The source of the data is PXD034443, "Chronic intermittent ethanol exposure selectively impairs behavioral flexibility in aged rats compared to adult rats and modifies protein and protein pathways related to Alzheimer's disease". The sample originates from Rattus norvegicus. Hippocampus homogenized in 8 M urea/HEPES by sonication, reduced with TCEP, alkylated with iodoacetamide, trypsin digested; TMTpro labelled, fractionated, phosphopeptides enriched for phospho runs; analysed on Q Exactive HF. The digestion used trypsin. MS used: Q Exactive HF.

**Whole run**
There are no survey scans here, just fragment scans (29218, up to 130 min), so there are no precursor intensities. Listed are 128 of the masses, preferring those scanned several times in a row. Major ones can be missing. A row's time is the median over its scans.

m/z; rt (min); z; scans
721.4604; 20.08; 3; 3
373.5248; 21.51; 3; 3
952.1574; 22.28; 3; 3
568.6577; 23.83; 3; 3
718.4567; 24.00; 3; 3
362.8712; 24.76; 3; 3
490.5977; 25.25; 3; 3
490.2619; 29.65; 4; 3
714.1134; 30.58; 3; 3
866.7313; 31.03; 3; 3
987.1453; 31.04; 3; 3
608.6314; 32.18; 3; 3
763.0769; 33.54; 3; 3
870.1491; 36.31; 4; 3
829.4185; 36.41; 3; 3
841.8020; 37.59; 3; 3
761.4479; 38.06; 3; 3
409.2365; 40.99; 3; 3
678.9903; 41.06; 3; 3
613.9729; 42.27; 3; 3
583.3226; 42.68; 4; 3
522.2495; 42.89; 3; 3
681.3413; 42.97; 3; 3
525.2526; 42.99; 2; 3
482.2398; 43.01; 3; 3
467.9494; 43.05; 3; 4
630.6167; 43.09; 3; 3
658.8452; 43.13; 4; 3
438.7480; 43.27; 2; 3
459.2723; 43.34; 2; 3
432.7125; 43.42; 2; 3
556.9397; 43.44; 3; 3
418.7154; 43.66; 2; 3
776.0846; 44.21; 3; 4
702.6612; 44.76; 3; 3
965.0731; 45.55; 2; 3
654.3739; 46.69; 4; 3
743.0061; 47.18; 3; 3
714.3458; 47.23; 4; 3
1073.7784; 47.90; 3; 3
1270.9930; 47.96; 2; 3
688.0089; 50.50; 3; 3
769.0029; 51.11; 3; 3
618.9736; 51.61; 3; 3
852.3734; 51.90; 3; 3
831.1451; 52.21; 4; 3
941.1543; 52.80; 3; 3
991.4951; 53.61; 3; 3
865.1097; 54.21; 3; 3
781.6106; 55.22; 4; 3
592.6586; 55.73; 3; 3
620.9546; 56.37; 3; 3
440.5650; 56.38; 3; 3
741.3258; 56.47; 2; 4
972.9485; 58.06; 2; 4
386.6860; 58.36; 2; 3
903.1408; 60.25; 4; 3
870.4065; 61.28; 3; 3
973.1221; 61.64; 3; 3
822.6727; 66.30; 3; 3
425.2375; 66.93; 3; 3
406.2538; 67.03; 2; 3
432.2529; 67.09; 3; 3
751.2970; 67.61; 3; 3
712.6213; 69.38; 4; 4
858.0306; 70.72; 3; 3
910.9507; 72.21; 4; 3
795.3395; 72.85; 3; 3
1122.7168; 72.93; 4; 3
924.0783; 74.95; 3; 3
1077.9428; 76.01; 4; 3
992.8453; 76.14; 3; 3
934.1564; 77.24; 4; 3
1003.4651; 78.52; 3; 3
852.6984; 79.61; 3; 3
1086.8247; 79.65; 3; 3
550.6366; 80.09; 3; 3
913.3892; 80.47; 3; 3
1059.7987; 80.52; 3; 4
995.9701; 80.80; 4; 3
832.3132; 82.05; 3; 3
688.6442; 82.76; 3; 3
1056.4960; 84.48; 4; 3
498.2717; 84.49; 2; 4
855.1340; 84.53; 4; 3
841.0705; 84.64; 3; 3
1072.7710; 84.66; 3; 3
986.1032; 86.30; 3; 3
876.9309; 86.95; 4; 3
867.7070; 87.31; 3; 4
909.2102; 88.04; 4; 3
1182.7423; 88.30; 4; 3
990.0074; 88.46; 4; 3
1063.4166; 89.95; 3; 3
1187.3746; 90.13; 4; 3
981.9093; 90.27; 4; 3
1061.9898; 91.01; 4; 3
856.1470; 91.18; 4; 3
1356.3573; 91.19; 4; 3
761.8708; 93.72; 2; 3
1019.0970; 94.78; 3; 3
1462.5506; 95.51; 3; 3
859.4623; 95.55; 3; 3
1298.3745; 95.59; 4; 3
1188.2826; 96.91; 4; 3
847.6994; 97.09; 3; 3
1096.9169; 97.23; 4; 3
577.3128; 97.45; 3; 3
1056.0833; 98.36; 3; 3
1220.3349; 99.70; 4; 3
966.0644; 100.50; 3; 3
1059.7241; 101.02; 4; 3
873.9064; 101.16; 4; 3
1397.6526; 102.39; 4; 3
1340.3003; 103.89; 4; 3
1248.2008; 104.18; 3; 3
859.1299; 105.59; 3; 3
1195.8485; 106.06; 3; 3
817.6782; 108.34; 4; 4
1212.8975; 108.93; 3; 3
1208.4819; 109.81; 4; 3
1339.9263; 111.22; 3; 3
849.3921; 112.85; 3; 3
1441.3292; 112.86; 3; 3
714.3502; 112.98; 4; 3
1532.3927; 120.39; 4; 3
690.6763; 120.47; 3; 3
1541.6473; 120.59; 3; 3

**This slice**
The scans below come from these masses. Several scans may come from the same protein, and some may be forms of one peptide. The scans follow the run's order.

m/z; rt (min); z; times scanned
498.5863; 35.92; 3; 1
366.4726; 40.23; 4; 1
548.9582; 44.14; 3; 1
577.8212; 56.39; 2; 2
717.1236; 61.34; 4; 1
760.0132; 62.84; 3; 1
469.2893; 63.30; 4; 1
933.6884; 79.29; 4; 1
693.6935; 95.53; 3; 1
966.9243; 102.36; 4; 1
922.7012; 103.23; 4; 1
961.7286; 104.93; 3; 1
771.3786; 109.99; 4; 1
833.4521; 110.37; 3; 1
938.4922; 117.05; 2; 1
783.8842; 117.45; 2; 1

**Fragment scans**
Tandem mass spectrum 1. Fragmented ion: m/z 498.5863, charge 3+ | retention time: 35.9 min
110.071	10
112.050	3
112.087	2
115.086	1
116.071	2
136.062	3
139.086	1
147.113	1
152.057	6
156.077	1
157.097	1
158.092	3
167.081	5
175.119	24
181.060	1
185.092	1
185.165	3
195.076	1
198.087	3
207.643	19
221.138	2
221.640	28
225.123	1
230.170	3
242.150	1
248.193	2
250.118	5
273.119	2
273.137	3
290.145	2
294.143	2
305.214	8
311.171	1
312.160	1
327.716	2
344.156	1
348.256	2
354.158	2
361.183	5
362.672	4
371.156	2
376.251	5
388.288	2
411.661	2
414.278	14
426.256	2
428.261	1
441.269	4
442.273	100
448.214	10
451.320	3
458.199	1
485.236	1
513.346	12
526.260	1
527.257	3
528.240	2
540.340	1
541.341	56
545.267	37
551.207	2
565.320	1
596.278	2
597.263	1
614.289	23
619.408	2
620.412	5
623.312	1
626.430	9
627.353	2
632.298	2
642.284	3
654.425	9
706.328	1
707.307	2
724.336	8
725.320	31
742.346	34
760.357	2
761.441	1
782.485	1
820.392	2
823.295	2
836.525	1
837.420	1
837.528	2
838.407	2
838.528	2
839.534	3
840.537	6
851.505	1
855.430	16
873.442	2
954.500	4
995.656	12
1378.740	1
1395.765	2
Annotation:
110.071 → imm(H)
112.087 → imm(R-NH3)
157.097 → internal-PS-CO
158.092 → y(1)-NH3
167.081 → internal-PS-H2O
175.119 → y(1)
185.092 → internal-PS
221.640 → b(1)(2+)
242.150 → internal-IQ
273.119 → y(2)-NH3
273.137 → y(5)(2+)
290.145 → y(2)
305.214 → whole tag
327.716 → b(3)(2+)
344.156 → y(3)-NH3
361.183 → y(3)
371.156 → internal-PSAD
411.661 → y(7)-H2O(2+)
414.278 → a(1)
426.256 → b(5)-H3PO4(2+)
442.273 → b(1)
448.214 → y(4)
513.346 → a(2)
527.257 → y(5)-H2O
528.240 → y(5)-NH3
541.341 → b(2)
545.267 → y(5)
614.289 → y(6)-H3PO4
626.430 → a(3)
654.425 → b(3)
742.346 → y(7)-H3PO4
782.485 → b(4)
823.295 → y(7)-NH3
851.505 → b(5)-H3PO4
855.430 → y(8)-H3PO4
954.500 → y(9)-H3PO4
Putative IDs: {"[+304.2071]-HVIQS[+79.9663]PSADR": "99%"}
Source protein: S-phase cyclin A-associated protein in the ER (Scaper, A0ABK0M1U7)

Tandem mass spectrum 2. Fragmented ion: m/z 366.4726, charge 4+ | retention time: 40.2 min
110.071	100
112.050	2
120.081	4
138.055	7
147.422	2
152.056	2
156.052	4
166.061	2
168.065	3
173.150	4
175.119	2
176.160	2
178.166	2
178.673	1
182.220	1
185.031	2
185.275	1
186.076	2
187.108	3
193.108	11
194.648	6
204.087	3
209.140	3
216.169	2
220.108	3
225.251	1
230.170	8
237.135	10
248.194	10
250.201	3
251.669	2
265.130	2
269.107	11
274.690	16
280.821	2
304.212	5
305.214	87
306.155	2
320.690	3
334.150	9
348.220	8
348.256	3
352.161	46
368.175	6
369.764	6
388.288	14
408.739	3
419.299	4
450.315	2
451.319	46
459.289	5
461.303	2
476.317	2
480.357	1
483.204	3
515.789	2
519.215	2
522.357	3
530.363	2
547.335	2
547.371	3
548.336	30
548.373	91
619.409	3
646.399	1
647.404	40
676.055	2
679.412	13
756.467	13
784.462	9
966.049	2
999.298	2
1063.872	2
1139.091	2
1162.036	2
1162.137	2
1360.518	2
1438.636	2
Annotation:
110.071 → imm(H)
209.140 → internal-VH-CO
237.135 → internal-VH
269.107 → internal-HM
274.690 → y(2)(2+)
305.214 → whole tag
352.161 → internal-DVH
368.175 → internal-VHM
408.739 → y(4)(2+)
451.319 → y(1)
483.204 → internal-DVHM
515.789 → y(6)(2+)
530.363 → y(2)-H2O
548.336 → b(2)
548.373 → y(2)
619.409 → a(3)
647.404 → b(3)
679.412 → y(3)
756.467 → a(4)
784.462 → b(4)
Putative IDs: {"K[+304.2071]DVHMPK[+304.2071]": "80%", "[+304.2071]-KDVHMPK[+304.2071]": "15%"}
The site of the modification is ambiguous.
Source protein: Small ribosomal subunit protein eS10 (Rps10, P63326)

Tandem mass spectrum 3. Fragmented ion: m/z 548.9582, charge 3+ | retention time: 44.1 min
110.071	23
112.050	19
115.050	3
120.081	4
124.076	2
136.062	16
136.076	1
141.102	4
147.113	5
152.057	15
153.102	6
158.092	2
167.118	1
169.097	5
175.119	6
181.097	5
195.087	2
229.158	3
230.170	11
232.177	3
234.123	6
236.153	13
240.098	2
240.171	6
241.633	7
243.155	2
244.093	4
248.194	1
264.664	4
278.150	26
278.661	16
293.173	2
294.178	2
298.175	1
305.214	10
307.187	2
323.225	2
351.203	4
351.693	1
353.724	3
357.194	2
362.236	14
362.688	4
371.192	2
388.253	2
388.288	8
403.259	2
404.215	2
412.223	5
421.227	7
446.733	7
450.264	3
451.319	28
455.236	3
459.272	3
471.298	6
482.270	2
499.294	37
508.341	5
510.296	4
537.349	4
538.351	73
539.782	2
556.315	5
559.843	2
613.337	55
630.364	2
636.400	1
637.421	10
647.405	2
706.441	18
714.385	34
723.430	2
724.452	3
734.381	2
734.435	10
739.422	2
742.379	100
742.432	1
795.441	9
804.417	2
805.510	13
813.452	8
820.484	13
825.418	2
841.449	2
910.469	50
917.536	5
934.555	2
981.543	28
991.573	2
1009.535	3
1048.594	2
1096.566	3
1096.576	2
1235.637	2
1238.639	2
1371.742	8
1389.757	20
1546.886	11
Annotation:
110.071 → imm(H)
115.050 → internal-GG
195.087 → internal-HG
244.093 → internal-GGE
278.661 → b(3)(2+)
305.214 → whole tag
353.724 → y(4)-H3PO4(2+)
362.236 → b(1)
362.688 → b(5)-H2O(2+)
403.259 → y(5)-H3PO4(2+)
412.223 → b(6)-H2O(2+)
421.227 → b(6)(2+)
451.319 → y(1)
471.298 → a(2)
499.294 → b(2)
538.351 → y(2)
556.315 → b(3)
613.337 → b(4)
637.421 → y(3)
706.441 → y(4)-H3PO4
714.385 → a(5)
742.379 → b(5)
804.417 → y(4)
805.510 → y(5)-H3PO4
813.452 → a(6)
841.449 → b(6)
910.469 → b(7)-H3PO4
934.555 → y(6)-H3PO4
991.573 → y(7)-H3PO4
1009.535 → b(8)-H3PO4
1048.594 → y(8)-H3PO4
1096.566 → b(9)-H3PO4
Putative IDs: {"[+304.2071]-GHGGEVS[+79.9663]VSK[+304.2071]": "99%"}
Source protein: Leucine zipper protein 1 (Luzp1, Q9ESV1)

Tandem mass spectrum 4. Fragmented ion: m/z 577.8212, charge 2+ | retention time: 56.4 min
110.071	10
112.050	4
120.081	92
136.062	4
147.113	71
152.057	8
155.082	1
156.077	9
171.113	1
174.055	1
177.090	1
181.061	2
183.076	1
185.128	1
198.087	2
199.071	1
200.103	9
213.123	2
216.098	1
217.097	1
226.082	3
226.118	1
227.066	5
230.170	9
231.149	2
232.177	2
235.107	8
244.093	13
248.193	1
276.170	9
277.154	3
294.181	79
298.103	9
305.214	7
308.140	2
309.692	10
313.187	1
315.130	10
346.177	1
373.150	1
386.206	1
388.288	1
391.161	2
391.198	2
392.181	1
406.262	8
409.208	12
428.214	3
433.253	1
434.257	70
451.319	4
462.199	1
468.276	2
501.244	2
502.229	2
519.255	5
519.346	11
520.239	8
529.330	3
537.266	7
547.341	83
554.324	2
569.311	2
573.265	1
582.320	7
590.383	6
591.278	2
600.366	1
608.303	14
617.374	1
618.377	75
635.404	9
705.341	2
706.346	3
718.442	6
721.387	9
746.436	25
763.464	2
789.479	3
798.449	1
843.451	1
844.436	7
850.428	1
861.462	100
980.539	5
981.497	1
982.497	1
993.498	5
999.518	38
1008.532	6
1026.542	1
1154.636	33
Annotation:
185.128 → internal-LA
276.170 → y(2)
305.214 → whole tag
346.177 → y(3)-NH3
406.262 → a(1)
434.257 → b(1)
519.255 → y(5)-H2O
519.346 → a(2)
520.239 → y(5)-NH3
529.330 → b(2)-H2O
537.266 → y(5)
547.341 → b(2)
569.311 → precursor-NH3(2+)
590.383 → a(3)
591.278 → y(6)-NH3
600.366 → b(3)-H2O
608.303 → y(6)
618.377 → b(3)
721.387 → y(7)
861.462 → b(6)-H2O
980.539 → b(7)
1154.636 → precursor
Putative IDs: {"[+304.2071]-ELASSSTR": "98%"}
Source protein: Collagen alpha-1(XVII) chain (Col17a1, A0A0G2K449)

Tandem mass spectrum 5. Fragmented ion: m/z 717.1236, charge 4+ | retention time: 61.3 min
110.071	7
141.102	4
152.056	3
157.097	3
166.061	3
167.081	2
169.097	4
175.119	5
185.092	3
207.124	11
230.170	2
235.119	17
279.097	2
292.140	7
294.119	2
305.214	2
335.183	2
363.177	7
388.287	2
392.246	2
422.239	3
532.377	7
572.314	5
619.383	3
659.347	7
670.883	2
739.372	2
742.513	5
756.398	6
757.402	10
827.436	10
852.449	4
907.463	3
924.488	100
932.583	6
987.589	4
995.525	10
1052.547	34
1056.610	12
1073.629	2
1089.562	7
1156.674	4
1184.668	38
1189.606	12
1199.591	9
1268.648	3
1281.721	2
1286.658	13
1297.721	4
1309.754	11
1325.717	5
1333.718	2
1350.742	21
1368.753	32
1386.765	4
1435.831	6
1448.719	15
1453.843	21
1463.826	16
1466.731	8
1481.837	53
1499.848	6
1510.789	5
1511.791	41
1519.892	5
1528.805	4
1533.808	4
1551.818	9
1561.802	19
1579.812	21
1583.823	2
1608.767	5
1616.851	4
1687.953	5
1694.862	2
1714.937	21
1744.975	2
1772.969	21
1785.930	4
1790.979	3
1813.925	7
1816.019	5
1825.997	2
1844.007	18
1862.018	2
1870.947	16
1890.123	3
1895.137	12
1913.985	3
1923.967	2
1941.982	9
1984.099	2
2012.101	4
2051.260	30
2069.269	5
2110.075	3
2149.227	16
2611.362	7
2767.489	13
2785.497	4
Annotation:
110.071 → imm(H)
141.102 → internal-AP-CO
157.097 → internal-PS-CO
167.081 → internal-PS-H2O
169.097 → internal-AP
175.119 → y(1)
185.092 → internal-PS
207.124 → internal-PH-CO
235.119 → internal-PH
292.140 → internal-PHG
305.214 → whole tag
363.177 → internal-PHGA
572.314 → y(6)
619.383 → b(3)
659.347 → y(7)
739.372 → y(8)-NH3
756.398 → y(8)
827.436 → y(9)
907.463 → b(14)(2+)
924.488 → y(10)
987.589 → b(7)
995.525 → y(11)
1052.547 → y(12)
1056.610 → b(8)-H3PO4
1184.668 → b(9)-H3PO4
1189.606 → y(13)
1268.648 → y(14)-H2O
1281.721 → b(10)-H3PO4
1286.658 → y(14)
1368.753 → b(11)-H3PO4
1448.719 → b(11)-H2O
1466.731 → b(11)
1481.837 → b(12)-H3PO4
1551.818 → a(12)
1561.802 → b(12)-H2O
1579.812 → b(12)
1583.823 → y(17)
1694.862 → y(18)-NH3
1772.969 → b(15)-H3PO4
1785.930 → a(14)
1813.925 → b(14)
1844.007 → b(16)-H3PO4
1870.947 → b(15)
1913.985 → a(16)
1923.967 → b(16)-H2O
1941.982 → b(16)
2012.101 → b(18)-H3PO4
2110.075 → b(18)
Putative IDs: {"[+304.2071]-ASRPLSAS[+79.9663]QPSLPHGAPAPSPAASAR": "90%", "[+304.2071]-ASRPLS[+79.9663]ASQPSLPHGAPAPSPAASAR": "5%"}
The site of the modification is ambiguous.
Source protein: Potassium/sodium hyperpolarization-activated cyclic nucleotide-gated channel 2 (Hcn2, Q9JKA9)

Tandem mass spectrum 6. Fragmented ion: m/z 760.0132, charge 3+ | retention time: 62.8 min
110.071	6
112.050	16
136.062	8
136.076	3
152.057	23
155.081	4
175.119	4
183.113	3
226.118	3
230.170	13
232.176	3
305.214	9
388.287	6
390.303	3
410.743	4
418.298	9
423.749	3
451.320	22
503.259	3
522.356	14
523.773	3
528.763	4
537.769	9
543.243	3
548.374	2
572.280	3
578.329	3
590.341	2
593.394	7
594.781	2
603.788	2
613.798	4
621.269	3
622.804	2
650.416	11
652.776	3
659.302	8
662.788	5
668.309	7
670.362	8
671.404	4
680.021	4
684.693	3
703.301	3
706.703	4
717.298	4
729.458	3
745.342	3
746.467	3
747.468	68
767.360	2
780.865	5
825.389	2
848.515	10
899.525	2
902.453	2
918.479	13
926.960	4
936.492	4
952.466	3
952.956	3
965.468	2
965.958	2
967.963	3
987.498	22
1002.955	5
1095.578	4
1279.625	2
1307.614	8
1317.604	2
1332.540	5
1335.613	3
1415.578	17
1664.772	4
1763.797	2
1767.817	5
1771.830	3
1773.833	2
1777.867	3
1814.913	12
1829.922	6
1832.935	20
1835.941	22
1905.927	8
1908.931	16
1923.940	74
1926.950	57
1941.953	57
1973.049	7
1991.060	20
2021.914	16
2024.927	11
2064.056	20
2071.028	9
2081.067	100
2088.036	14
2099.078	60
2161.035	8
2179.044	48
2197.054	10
Annotation:
305.214 → whole tag
390.303 → a(1)
418.298 → b(1)
451.320 → y(1)
522.356 → y(2)
543.243 → b(6)-H3PO4(2+)
578.329 → b(2)
593.394 → y(3)
650.416 → y(4)
717.298 → b(9)-H3PO4(2+)
747.468 → y(5)
767.360 → y(11)(2+)
848.515 → y(6)
918.479 → b(5)-H3PO4
1095.578 → y(8)
1279.625 → y(10)-H3PO4
1332.540 → b(8)-H3PO4
Putative IDs: {"[+304.2071]-LC[+57.0215]S[+79.9663]RDS[+79.9663]SC[+57.0215]TPGAAK[+304.2071]": "85%", "[+304.2071]-LC[+57.0215]S[+79.9663]RDSS[+79.9663]C[+57.0215]TPGAAK[+304.2071]": "10%"}
The site of the modification is ambiguous.
Source protein: Potassium/sodium hyperpolarization-activated cyclic nucleotide-gated channel 2 (Hcn2, Q9JKA9)

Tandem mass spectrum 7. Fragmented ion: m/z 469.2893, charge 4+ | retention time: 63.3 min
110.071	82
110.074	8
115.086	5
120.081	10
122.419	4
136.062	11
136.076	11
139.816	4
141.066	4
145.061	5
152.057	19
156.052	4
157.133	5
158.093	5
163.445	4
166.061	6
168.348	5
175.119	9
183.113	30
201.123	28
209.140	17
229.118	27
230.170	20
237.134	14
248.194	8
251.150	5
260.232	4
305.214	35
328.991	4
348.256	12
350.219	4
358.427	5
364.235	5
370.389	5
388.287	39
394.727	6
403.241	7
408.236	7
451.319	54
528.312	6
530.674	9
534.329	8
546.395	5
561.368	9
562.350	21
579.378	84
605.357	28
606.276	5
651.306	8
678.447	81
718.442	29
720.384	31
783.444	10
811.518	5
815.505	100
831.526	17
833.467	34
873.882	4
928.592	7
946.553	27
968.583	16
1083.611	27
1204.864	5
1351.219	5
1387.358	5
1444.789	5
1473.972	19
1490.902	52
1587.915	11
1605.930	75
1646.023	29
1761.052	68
Annotation:
110.071 → imm(H)
201.123 → a(2)
209.140 → internal-HV-CO
229.118 → b(2)
237.134 → internal-HV
251.150 → internal-IH
305.214 → whole tag
350.219 → internal-IHV
364.235 → internal-LIH
408.236 → b(5)-H2O(2+)
451.319 → y(1)
546.395 → internal-K[+304.2071]L
561.368 → y(2)-H2O
562.350 → y(2)-NH3
579.378 → y(2)
605.357 → internal-GDK[+304.2071]
678.447 → y(3)
718.442 → internal-GDK[+304.2071]L
720.384 → internal-DGDK[+304.2071]
815.505 → y(4)
833.467 → b(5)
928.592 → y(5)
946.553 → b(6)
1473.972 → y(7)
1646.023 → y(9)
1761.052 → y(10)
Putative IDs: {"LDGDK[+304.2071]LIHVQK[+304.2071]": "99%"}
Source protein: Fatty acid-binding protein, brain (Fabp7, P55051)

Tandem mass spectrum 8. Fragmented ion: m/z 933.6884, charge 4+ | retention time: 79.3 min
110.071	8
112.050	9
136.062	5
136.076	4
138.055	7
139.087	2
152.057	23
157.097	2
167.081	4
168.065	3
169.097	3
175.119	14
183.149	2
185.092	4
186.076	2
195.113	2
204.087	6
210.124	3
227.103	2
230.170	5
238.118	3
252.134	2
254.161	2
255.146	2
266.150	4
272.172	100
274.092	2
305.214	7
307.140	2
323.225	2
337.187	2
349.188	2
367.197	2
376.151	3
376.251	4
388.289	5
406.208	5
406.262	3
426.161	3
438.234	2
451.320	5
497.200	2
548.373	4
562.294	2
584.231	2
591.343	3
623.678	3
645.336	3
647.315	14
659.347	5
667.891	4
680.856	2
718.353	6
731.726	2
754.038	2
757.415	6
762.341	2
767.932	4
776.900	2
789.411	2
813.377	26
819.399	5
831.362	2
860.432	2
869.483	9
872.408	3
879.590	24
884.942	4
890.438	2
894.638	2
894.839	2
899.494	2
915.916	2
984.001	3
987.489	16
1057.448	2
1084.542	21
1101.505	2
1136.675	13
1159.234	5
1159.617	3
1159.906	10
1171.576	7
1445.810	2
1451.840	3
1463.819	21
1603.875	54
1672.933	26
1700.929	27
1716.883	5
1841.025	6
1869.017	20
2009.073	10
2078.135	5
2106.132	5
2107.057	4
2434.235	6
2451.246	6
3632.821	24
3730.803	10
Annotation:
136.076 → imm(Y)
157.097 → internal-PS-CO
167.081 → internal-PS-H2O
169.097 → internal-PA
175.119 → y(1)
185.092 → internal-PS
195.113 → internal-PP
254.161 → y(2)-H2O
255.146 → y(2)-NH3
266.150 → internal-PPA
272.172 → y(2)
305.214 → whole tag
337.187 → internal-PPAA
367.197 → internal-PPAT
376.151 → internal-PYD
376.251 → b(1)
438.234 → internal-PPATA
647.315 → y(5)
667.891 → b(7)(2+)
718.353 → y(6)
767.932 → b(9)(2+)
819.399 → y(7)
879.590 → b(3)
890.438 → y(8)
899.494 → b(12)-H3PO4(2+)
984.001 → b(13)(2+)
987.489 → y(9)
1084.542 → y(10)
1136.675 → b(5)
1171.576 → y(11)
1445.810 → b(8)-H2O
1463.819 → b(8)
1603.875 → b(10)-H3PO4
1700.929 → b(11)-H3PO4
1869.017 → b(13)-H3PO4
2107.057 → b(15)-H3PO4
Putative IDs: {"[+304.2071]-AAK[+304.2071]PC[+57.0215]PTEAS[+79.9663]PPAAS[+79.9663]PSGDSPPATAPYDPR": "95%"}
Source protein: Zinc finger CCCH-type containing 4 (Zc3h4, A0A8I6G746)

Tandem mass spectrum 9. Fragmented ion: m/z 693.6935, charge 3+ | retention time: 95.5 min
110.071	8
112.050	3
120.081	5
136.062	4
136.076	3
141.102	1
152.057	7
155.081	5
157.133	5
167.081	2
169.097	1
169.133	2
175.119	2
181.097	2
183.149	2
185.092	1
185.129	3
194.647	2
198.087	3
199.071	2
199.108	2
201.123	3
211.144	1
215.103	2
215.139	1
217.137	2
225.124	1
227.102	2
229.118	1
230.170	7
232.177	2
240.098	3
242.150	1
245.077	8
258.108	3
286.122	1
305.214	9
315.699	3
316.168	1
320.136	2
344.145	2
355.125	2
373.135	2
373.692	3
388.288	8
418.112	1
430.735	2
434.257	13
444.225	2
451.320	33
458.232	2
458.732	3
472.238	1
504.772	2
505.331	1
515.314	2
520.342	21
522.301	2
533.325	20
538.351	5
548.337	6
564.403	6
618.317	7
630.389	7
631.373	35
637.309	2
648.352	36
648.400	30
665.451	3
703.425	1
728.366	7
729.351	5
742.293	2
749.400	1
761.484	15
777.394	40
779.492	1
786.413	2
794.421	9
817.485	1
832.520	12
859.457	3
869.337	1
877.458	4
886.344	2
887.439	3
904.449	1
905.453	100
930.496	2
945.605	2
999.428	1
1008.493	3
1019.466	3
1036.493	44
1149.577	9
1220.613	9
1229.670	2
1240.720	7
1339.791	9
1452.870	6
Annotation:
157.133 → internal-LA-CO
185.129 → internal-LA
215.103 → internal-VD
240.098 → internal-EQ-H2O
242.150 → internal-IQ
245.077 → internal-DE
258.108 → internal-EQ
305.214 → whole tag
316.168 → internal-MLA
344.145 → internal-VDE
355.125 → internal-DEQ-H2O
373.135 → internal-DEQ
373.692 → y(3)(2+)
434.257 → b(1)
444.225 → internal-QMLA
451.320 → y(1)
505.331 → a(2)
515.314 → b(2)-H2O
520.342 → y(2)-H3PO4
533.325 → b(2)
618.317 → y(2)
648.352 → b(3)
648.400 → y(3)-H3PO4
728.366 → y(3)-H2O
729.351 → y(3)-NH3
749.400 → a(4)
761.484 → y(4)-H3PO4
777.394 → b(4)
832.520 → y(5)-H3PO4
859.457 → y(4)
877.458 → a(5)
887.439 → b(5)-H2O
905.453 → b(5)
930.496 → y(5)
945.605 → y(6)-H3PO4
1008.493 → a(6)
1019.466 → b(6)-NH3
1036.493 → b(6)
1149.577 → b(7)
1220.613 → b(8)
Putative IDs: {"[+304.2071]-EVDEQMLAIQS[+79.9663]K[+304.2071]": "99%"}
Source protein: Tubulin beta-3 chain (Tubb3, Q4QRB4)

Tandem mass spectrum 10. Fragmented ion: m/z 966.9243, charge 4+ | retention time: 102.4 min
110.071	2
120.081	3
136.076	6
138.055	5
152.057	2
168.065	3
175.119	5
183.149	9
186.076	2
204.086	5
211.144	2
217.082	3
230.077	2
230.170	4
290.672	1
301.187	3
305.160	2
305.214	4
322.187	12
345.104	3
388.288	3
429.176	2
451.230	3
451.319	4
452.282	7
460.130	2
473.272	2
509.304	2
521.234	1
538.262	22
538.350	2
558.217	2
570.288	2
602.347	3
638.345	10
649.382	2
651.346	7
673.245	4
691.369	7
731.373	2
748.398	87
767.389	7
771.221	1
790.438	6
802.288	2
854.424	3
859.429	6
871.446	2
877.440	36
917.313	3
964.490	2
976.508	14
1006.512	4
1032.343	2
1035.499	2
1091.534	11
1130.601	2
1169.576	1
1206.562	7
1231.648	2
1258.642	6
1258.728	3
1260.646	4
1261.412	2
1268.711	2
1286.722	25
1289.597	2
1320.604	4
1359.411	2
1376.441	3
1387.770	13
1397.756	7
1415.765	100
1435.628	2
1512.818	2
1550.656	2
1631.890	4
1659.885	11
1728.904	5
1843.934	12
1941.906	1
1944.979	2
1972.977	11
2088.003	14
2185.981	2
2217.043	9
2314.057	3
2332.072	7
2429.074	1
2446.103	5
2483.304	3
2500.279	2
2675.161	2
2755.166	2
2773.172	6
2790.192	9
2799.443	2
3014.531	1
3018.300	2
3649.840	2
Annotation:
120.081 → imm(F)
175.119 → y(1)
183.149 → internal-PI-CO
211.144 → internal-PI
217.082 → internal-ES
230.077 → internal-DN
305.160 → y(2)-NH3
305.214 → whole tag
322.187 → y(2)
345.104 → internal-DDN
451.230 → y(3)
452.282 → b(1)
460.130 → internal-DDND
509.304 → b(2)
521.234 → y(4)-NH3
538.262 → y(4)
638.345 → b(3)
649.382 → internal-ESK[+304.2071]
651.346 → y(5)
731.373 → y(6)-NH3
748.398 → y(6)
767.389 → b(4)
771.221 → internal-PFS[+79.9663]DED
854.424 → b(5)
859.429 → y(7)-H2O
877.440 → y(7)
976.508 → y(8)
1091.534 → y(9)
1206.562 → y(10)
1258.728 → a(6)
1268.711 → b(6)-H2O
1286.722 → b(6)
1320.604 → y(11)
1387.770 → a(7)
1397.756 → b(7)-H2O
1415.765 → b(7)
1435.628 → y(12)
1512.818 → b(8)
1550.656 → y(13)
1631.890 → a(9)
1659.885 → b(9)
1728.904 → b(10)-H3PO4
1843.934 → b(11)-H3PO4
1941.906 → b(11)
1972.977 → b(12)-H3PO4
2088.003 → b(13)-H3PO4
2185.981 → b(13)
2217.043 → b(14)-H3PO4
2332.072 → b(15)-H3PO4
Putative IDs: {"[+304.2071]-FGEESK[+304.2071]EPFS[+79.9663]DEDEDDNDDVEPISEFR": "99%"}
Source protein: Methylosome subunit pICln (Clns1a, F7FFE2)

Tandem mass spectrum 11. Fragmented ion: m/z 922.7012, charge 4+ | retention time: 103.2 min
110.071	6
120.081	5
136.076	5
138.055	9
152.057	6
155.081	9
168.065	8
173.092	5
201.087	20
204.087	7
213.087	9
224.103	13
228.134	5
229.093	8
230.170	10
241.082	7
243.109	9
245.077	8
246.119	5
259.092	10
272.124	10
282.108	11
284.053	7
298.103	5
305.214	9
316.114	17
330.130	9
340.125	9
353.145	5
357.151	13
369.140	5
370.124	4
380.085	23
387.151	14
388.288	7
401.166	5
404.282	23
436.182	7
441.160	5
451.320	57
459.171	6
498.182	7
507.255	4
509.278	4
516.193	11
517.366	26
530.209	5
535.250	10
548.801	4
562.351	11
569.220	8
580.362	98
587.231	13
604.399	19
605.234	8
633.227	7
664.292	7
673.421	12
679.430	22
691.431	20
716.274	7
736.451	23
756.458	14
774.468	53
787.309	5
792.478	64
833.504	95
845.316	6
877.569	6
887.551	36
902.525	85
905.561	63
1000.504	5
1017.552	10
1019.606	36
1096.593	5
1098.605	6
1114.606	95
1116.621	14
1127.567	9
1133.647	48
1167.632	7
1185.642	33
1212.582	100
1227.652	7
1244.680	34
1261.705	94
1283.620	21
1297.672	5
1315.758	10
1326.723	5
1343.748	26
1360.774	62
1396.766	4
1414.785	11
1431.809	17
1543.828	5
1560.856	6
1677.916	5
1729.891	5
Annotation:
155.081 → internal-PG
173.092 → internal-AE-CO
201.087 → internal-AE
213.087 → internal-PD
228.134 → internal-IN
229.093 → internal-NN
241.082 → internal-EE-H2O
243.109 → internal-NQ
245.077 → internal-DE
259.092 → internal-EE
272.124 → internal-AEA
298.103 → internal-EAD-H2O
305.214 → whole tag
316.114 → internal-EAD
330.130 → internal-AEE
357.151 → internal-NNQ
380.085 → internal-PDS[+79.9663]
387.151 → internal-AEAD
401.166 → internal-EAAE
404.282 → b(1)
451.320 → y(1)
459.171 → internal-AEEE
509.278 → y(7)-H3PO4(2+)
517.366 → b(2)
562.351 → y(2)-H2O
580.362 → y(2)
604.399 → b(3)
633.227 → internal-PDS[+79.9663]PGV
673.421 → b(4)-H2O
679.430 → y(3)
691.431 → b(4)
736.451 → y(4)
774.468 → b(5)-H2O
792.478 → b(5)
833.504 → y(5)
877.569 → a(6)
887.551 → b(6)-H2O
902.525 → y(6)-H3PO4
905.561 → b(6)
1000.504 → y(6)
1017.552 → y(7)-H3PO4
1019.606 → b(7)
1114.606 → y(8)-H3PO4
1116.621 → b(8)-NH3
1133.647 → b(8)
1185.642 → y(9)-H3PO4
1212.582 → y(8)
1244.680 → b(9)-NH3
1261.705 → b(9)
1283.620 → y(9)
1343.748 → b(10)-NH3
1360.774 → b(10)
1414.785 → b(11)-NH3
1431.809 → b(11)
1543.828 → b(12)-NH3
1560.856 → b(12)
1729.891 → b(14)-NH3
Putative IDs: {"[+304.2071]-VLSSTINNQVAEADEAAEEEAPDS[+79.9663]PGVEK[+304.2071]": "99%"}
Source protein: Rho GTPase-activating protein 12 (Arhgap12, A0A8I6AN18)

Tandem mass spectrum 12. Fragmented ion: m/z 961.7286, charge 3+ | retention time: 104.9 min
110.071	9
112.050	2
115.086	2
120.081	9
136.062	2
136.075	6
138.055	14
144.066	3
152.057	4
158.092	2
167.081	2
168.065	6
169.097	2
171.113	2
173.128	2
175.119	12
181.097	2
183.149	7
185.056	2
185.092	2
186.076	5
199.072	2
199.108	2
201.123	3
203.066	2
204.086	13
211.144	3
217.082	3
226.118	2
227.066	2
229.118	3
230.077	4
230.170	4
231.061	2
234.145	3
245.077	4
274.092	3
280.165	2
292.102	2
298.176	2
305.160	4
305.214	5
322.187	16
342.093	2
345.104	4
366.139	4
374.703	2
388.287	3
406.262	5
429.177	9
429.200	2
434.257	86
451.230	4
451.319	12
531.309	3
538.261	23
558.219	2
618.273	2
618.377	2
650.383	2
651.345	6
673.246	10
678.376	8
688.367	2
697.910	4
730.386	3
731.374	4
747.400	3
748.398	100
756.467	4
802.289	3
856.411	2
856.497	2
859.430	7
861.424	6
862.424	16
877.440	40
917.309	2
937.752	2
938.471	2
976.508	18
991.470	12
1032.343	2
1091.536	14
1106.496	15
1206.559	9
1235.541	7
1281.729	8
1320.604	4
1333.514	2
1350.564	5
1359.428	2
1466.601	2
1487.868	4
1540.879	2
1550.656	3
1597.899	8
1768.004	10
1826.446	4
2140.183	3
Compared with scan 10, the neutral mass is about 981.50 Da lighter. The peaks in common include scan 10's y(5), y(6), y(7), y(8), y(9), y(10), y(11) and y(13). Shifted by that mass: scan 10's b(7) to 434.257 (b(1) here), b(8) to 531.309 (b(2) here), b(9) to 678.376 (b(3) here).
Annotation:
120.081 → imm(F)
158.092 → y(1)-NH3
173.128 → internal-IS-CO
175.119 → y(1)
183.149 → internal-PI-CO
199.072 → internal-SE-H2O
201.123 → internal-IS
203.066 → internal-DD-CO
211.144 → internal-PI
217.082 → internal-SE
226.118 → y(3)(2+)
227.066 → internal-DE-H2O
229.118 → internal-VE
230.077 → internal-DN
231.061 → internal-DD
245.077 → internal-DE
280.165 → internal-PIS-H2O
298.176 → internal-PIS
305.160 → y(2)-NH3
305.214 → whole tag
322.187 → y(2)
345.104 → internal-DDN
374.703 → y(6)(2+)
406.262 → a(1)
434.257 → b(1)
451.230 → y(3)
531.309 → b(2)
538.261 → y(4)
650.383 → a(3)
651.345 → y(5)
678.376 → b(3)
730.386 → y(6)-H2O
731.374 → y(6)-NH3
747.400 → b(4)-H3PO4
748.398 → y(6)
859.430 → y(7)-H2O
862.424 → b(5)-H3PO4
877.440 → y(7)
976.508 → y(8)
991.470 → b(6)-H3PO4
1091.536 → y(9)
1106.496 → b(7)-H3PO4
1206.559 → y(10)
1235.541 → b(8)-H3PO4
1320.604 → y(11)
1333.514 → b(8)
1350.564 → b(9)-H3PO4
1550.656 → y(13)
Putative IDs: {"[+304.2071]-EPFS[+79.9663]DEDEDDNDDVEPISEFR": "99%"}
Source protein: Methylosome subunit pICln (Clns1a, F7FFE2)

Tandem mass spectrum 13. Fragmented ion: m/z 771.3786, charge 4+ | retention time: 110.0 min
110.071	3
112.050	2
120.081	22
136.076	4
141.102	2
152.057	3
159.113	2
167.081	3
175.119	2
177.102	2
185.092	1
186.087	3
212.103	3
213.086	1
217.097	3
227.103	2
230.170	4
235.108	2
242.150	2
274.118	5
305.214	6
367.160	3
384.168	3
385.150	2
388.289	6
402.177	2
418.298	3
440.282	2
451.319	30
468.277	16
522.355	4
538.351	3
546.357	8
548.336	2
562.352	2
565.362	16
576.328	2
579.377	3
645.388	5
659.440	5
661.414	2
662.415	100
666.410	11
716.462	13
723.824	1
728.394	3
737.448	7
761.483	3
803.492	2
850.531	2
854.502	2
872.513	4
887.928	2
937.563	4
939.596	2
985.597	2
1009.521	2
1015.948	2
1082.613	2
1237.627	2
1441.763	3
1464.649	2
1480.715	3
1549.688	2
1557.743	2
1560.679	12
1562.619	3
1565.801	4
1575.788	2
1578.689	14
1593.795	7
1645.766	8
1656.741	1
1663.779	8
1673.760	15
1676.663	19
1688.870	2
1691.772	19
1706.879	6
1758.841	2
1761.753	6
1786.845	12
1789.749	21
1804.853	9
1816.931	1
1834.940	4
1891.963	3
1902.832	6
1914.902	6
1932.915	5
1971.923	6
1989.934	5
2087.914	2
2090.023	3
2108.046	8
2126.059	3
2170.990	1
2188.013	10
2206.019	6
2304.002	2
Annotation:
120.081 → imm(F)
136.076 → imm(Y)
186.087 → internal-QG
212.103 → internal-PN
217.097 → internal-FS-H2O
235.108 → internal-FS
242.150 → internal-LQ
305.214 → whole tag
440.282 → a(1)
451.319 → y(1)
468.277 → b(1)
548.336 → y(2)-NH3
565.362 → y(2)
645.388 → y(3)-NH3
662.415 → y(3)
728.394 → b(3)
761.483 → y(4)
1015.948 → b(13)(2+)
1464.649 → b(9)-H3PO4
1562.619 → b(9)
1578.689 → b(10)-H3PO4
1676.663 → b(10)
1691.772 → b(11)-H3PO4
1761.753 → a(11)
1789.749 → b(11)
1804.853 → b(12)-H3PO4
1902.832 → b(12)
1932.915 → b(13)-H3PO4
1989.934 → b(14)-H3PO4
2087.914 → b(14)
2304.002 → b(16)-H2O
Putative IDs: {"[+304.2071]-YPYS[+79.9663]S[+79.9663]RSQENILQGFSVPNK[+304.2071]": "35%", "[+304.2071]-YPYSS[+79.9663]RS[+79.9663]QENILQGFSVPNK[+304.2071]": "35%", "[+304.2071]-YPYS[+79.9663]SRS[+79.9663]QENILQGFSVPNK[+304.2071]": "25%"}
The site of the modification is ambiguous.
Source protein: Leucine zipper protein 1 (Luzp1, Q9ESV1)

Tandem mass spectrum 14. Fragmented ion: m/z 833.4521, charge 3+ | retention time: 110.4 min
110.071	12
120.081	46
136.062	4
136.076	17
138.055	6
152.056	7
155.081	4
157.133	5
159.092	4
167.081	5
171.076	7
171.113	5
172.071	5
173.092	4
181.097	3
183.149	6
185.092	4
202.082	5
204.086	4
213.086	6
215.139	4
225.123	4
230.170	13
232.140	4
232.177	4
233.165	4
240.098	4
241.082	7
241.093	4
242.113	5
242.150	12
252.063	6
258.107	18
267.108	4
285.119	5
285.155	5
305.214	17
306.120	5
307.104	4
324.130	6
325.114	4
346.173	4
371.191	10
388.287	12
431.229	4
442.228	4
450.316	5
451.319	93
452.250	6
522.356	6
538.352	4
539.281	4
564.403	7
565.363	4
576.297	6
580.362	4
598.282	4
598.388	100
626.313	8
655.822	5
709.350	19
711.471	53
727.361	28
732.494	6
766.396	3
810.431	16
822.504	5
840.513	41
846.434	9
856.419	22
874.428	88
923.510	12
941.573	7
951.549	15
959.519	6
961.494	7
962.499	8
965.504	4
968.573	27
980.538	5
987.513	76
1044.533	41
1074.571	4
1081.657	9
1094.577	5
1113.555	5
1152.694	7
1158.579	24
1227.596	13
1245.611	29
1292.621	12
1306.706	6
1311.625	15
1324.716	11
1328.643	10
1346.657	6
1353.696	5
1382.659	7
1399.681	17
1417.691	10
Annotation:
120.081 → imm(F)
155.081 → internal-TA-H2O
171.113 → internal-IG
172.071 → internal-GN
173.092 → internal-TA
202.082 → internal-NS
240.098 → internal-QE-H2O
242.150 → internal-IQ
258.107 → internal-QE
285.155 → internal-IGN
305.214 → whole tag
371.191 → internal-IQE
442.228 → internal-AIQE
451.319 → y(1)
452.250 → b(1)
539.281 → b(2)
598.388 → y(2)
626.313 → b(3)
709.350 → b(4)-H2O
711.471 → y(3)
727.361 → b(4)
810.431 → b(5)-CH4SO
822.504 → y(4)-H2O
840.513 → y(4)
846.434 → a(5)
856.419 → b(5)-H2O
874.428 → b(5)
923.510 → b(6)-CH4SO
951.549 → y(5)-NH3
959.519 → a(6)
968.573 → y(5)
980.538 → y(15)(2+)
987.513 → b(6)
1044.533 → b(7)
1081.657 → y(6)
1094.577 → b(8)-CH4SO
1152.694 → y(7)
1158.579 → b(8)
1227.596 → b(9)-H2O
1245.611 → b(9)
1328.643 → b(10)-H2O
1346.657 → b(10)
1353.696 → b(11)-CH4SO
1399.681 → b(11)-H2O
1417.691 → b(11)
Putative IDs: {"[+304.2071]-M[+15.9949]SSTFIGNSTAIQELFK[+304.2071]": "99%"}
Source protein: Tubulin beta-3 chain (Tubb3, Q4QRB4)

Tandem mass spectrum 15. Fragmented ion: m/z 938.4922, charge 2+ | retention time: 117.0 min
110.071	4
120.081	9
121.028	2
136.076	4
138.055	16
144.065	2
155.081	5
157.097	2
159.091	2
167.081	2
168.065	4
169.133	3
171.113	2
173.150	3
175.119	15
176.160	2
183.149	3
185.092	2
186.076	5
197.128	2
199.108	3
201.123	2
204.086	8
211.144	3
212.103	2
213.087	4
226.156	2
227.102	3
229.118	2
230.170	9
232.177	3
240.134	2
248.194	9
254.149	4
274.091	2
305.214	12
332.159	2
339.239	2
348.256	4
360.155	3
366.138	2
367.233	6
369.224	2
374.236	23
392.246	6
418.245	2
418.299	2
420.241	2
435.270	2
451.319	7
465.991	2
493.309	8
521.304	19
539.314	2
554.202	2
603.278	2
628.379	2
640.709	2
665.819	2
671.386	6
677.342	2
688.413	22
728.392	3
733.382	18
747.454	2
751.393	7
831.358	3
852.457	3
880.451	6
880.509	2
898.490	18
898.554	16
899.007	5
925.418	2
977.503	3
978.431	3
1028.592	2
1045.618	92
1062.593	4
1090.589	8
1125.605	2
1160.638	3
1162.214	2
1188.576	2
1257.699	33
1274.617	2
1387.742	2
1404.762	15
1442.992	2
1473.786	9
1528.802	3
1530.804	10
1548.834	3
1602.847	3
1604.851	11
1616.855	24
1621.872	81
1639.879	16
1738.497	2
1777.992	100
Annotation:
120.081 → imm(F)
175.119 → y(1)
254.149 → internal-PGV
305.214 → whole tag
360.155 → internal-FPD
367.233 → internal-IPGV
418.245 → y(3)-NH3
435.270 → y(3)
521.304 → b(2)-H3PO4
671.386 → y(6)-NH3
688.413 → y(6)
733.382 → b(4)-H3PO4
831.358 → b(4)
880.451 → b(5)-H3PO4
898.554 → y(8)
977.503 → b(6)-H3PO4
978.431 → b(5)
1028.592 → y(9)-NH3
1045.618 → y(9)
1090.589 → b(7)-H3PO4
1160.638 → y(10)
1188.576 → b(7)
1257.699 → y(11)
1387.742 → y(12)-NH3
1404.762 → y(12)
Putative IDs: {"[+304.2071]-S[+79.9663]FPDFPIPGVLFR": "99%"}
Source protein: Adenine phosphoribosyltransferase (Aprt, P36972)

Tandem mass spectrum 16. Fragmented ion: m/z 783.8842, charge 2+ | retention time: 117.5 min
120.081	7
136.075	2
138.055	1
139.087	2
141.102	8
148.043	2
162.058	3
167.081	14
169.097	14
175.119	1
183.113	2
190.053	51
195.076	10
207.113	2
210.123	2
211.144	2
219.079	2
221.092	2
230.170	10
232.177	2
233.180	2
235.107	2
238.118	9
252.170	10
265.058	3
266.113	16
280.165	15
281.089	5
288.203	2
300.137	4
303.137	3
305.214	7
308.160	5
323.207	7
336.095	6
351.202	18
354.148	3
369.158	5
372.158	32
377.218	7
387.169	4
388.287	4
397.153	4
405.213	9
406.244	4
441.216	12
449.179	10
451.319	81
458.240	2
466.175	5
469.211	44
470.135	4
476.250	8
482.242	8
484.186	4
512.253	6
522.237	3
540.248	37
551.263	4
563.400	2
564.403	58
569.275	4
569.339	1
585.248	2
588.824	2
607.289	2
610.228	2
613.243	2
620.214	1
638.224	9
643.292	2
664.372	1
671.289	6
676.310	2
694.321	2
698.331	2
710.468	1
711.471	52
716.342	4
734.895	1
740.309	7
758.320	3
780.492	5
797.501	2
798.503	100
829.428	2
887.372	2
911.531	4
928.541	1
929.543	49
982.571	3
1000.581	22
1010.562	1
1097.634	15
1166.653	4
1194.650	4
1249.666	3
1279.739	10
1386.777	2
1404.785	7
Annotation:
120.081 → imm(F)
141.102 → internal-PA-CO
162.058 → a(1)
169.097 → internal-PA
190.053 → b(1)
207.113 → internal-SF-CO
219.079 → internal-MS
235.107 → internal-SF
265.058 → internal-S[+79.9663]P
281.089 → internal-LS[+79.9663]
300.137 → internal-PAM
303.137 → b(2)
305.214 → whole tag
336.095 → internal-S[+79.9663]PA
372.158 → b(3)-H3PO4
387.169 → internal-PAMS
449.179 → internal-LS[+79.9663]PA
451.319 → y(1)
469.211 → b(4)-H3PO4
470.135 → b(3)
540.248 → b(5)-H3PO4
564.403 → y(2)
610.228 → a(5)
620.214 → b(5)-H2O
638.224 → b(5)
671.289 → b(6)-H3PO4
711.471 → y(3)
734.895 → precursor-H3PO4(2+)
758.320 → b(7)-H3PO4
780.492 → y(4)-H2O
798.503 → y(4)
911.531 → y(5)-H2O
929.543 → y(5)
982.571 → y(6)-H2O
1000.581 → y(6)
1097.634 → y(7)
1166.653 → y(8)-H3PO4
1279.739 → y(9)-H3PO4
Putative IDs: {"[+42.0106]-M[+15.9949]LS[+79.9663]PAMSFLK[+304.2071]": "99%"}
Source protein: Methylosome subunit pICln (Clns1a, F7FFE2)

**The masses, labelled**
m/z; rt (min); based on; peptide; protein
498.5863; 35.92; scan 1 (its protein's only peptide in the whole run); [+304.2071]-HVIQS[+79.9663]PSADR; Scaper (rests on one peptide)
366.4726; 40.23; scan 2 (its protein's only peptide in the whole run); K[+304.2071]DVHMPK[+304.2071] (site uncertain); Rps10 (rests on one peptide)
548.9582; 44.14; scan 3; [+304.2071]-GHGGEVS[+79.9663]VSK[+304.2071]; Luzp1
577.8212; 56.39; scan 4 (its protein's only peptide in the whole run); [+304.2071]-ELASSSTR; Col17a1 (rests on one peptide)
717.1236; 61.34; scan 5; [+304.2071]-ASRPLSAS[+79.9663]QPSLPHGAPAPSPAASAR (site uncertain); Hcn2
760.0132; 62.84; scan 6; [+304.2071]-LC[+57.0215]S[+79.9663]RDS[+79.9663]SC[+57.0215]TPGAAK[+304.2071] (site uncertain); Hcn2
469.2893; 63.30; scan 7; LDGDK[+304.2071]LIHVQK[+304.2071]; Fabp7
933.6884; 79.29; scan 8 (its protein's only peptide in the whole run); [+304.2071]-AAK[+304.2071]PC[+57.0215]PTEAS[+79.9663]PPAAS[+79.9663]PSGDSPPATAPYDPR; Zc3h4 (rests on one peptide)
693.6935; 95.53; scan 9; [+304.2071]-EVDEQMLAIQS[+79.9663]K[+304.2071]; Tubb3
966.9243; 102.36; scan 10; [+304.2071]-FGEESK[+304.2071]EPFS[+79.9663]DEDEDDNDDVEPISEFR; Clns1a
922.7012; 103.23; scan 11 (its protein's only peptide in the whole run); [+304.2071]-VLSSTINNQVAEADEAAEEEAPDS[+79.9663]PGVEK[+304.2071]; Arhgap12 (rests on one peptide)
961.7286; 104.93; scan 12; [+304.2071]-EPFS[+79.9663]DEDEDDNDDVEPISEFR; Clns1a
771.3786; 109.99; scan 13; [+304.2071]-YPYS[+79.9663]S[+79.9663]RSQENILQGFSVPNK[+304.2071] (site uncertain); Luzp1
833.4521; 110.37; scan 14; [+304.2071]-M[+15.9949]SSTFIGNSTAIQELFK[+304.2071]; Tubb3
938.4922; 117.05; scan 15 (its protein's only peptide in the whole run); [+304.2071]-S[+79.9663]FPDFPIPGVLFR; Aprt (rests on one peptide)
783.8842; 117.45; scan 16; [+42.0106]-M[+15.9949]LS[+79.9663]PAMSFLK[+304.2071]; Clns1a

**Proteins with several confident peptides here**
- Scans 3 and 13: 2 peptides of Leucine zipper protein 1 (Luzp1, Q9ESV1). These scans cover residues 379-388 and 606-625 of its 1051 residues.
- Scans 5 and 6: 2 peptides of Potassium/sodium hyperpolarization-activated cyclic nucleotide-gated channel 2 (Hcn2, Q9JKA9). These scans cover residues 62-75 and 788-813 of its 863 residues.
- Scans 9 and 14: 2 peptides of Tubulin beta-3 chain (Tubb3, Q4QRB4). These scans cover residues 325-336 and 363-379 of its 450 residues.
- Scans 10, 12 and 16: 3 peptides of Methylosome subunit pICln (Clns1a, F7FFE2). These scans cover residues 1-10 and 91-117 of its 241 residues.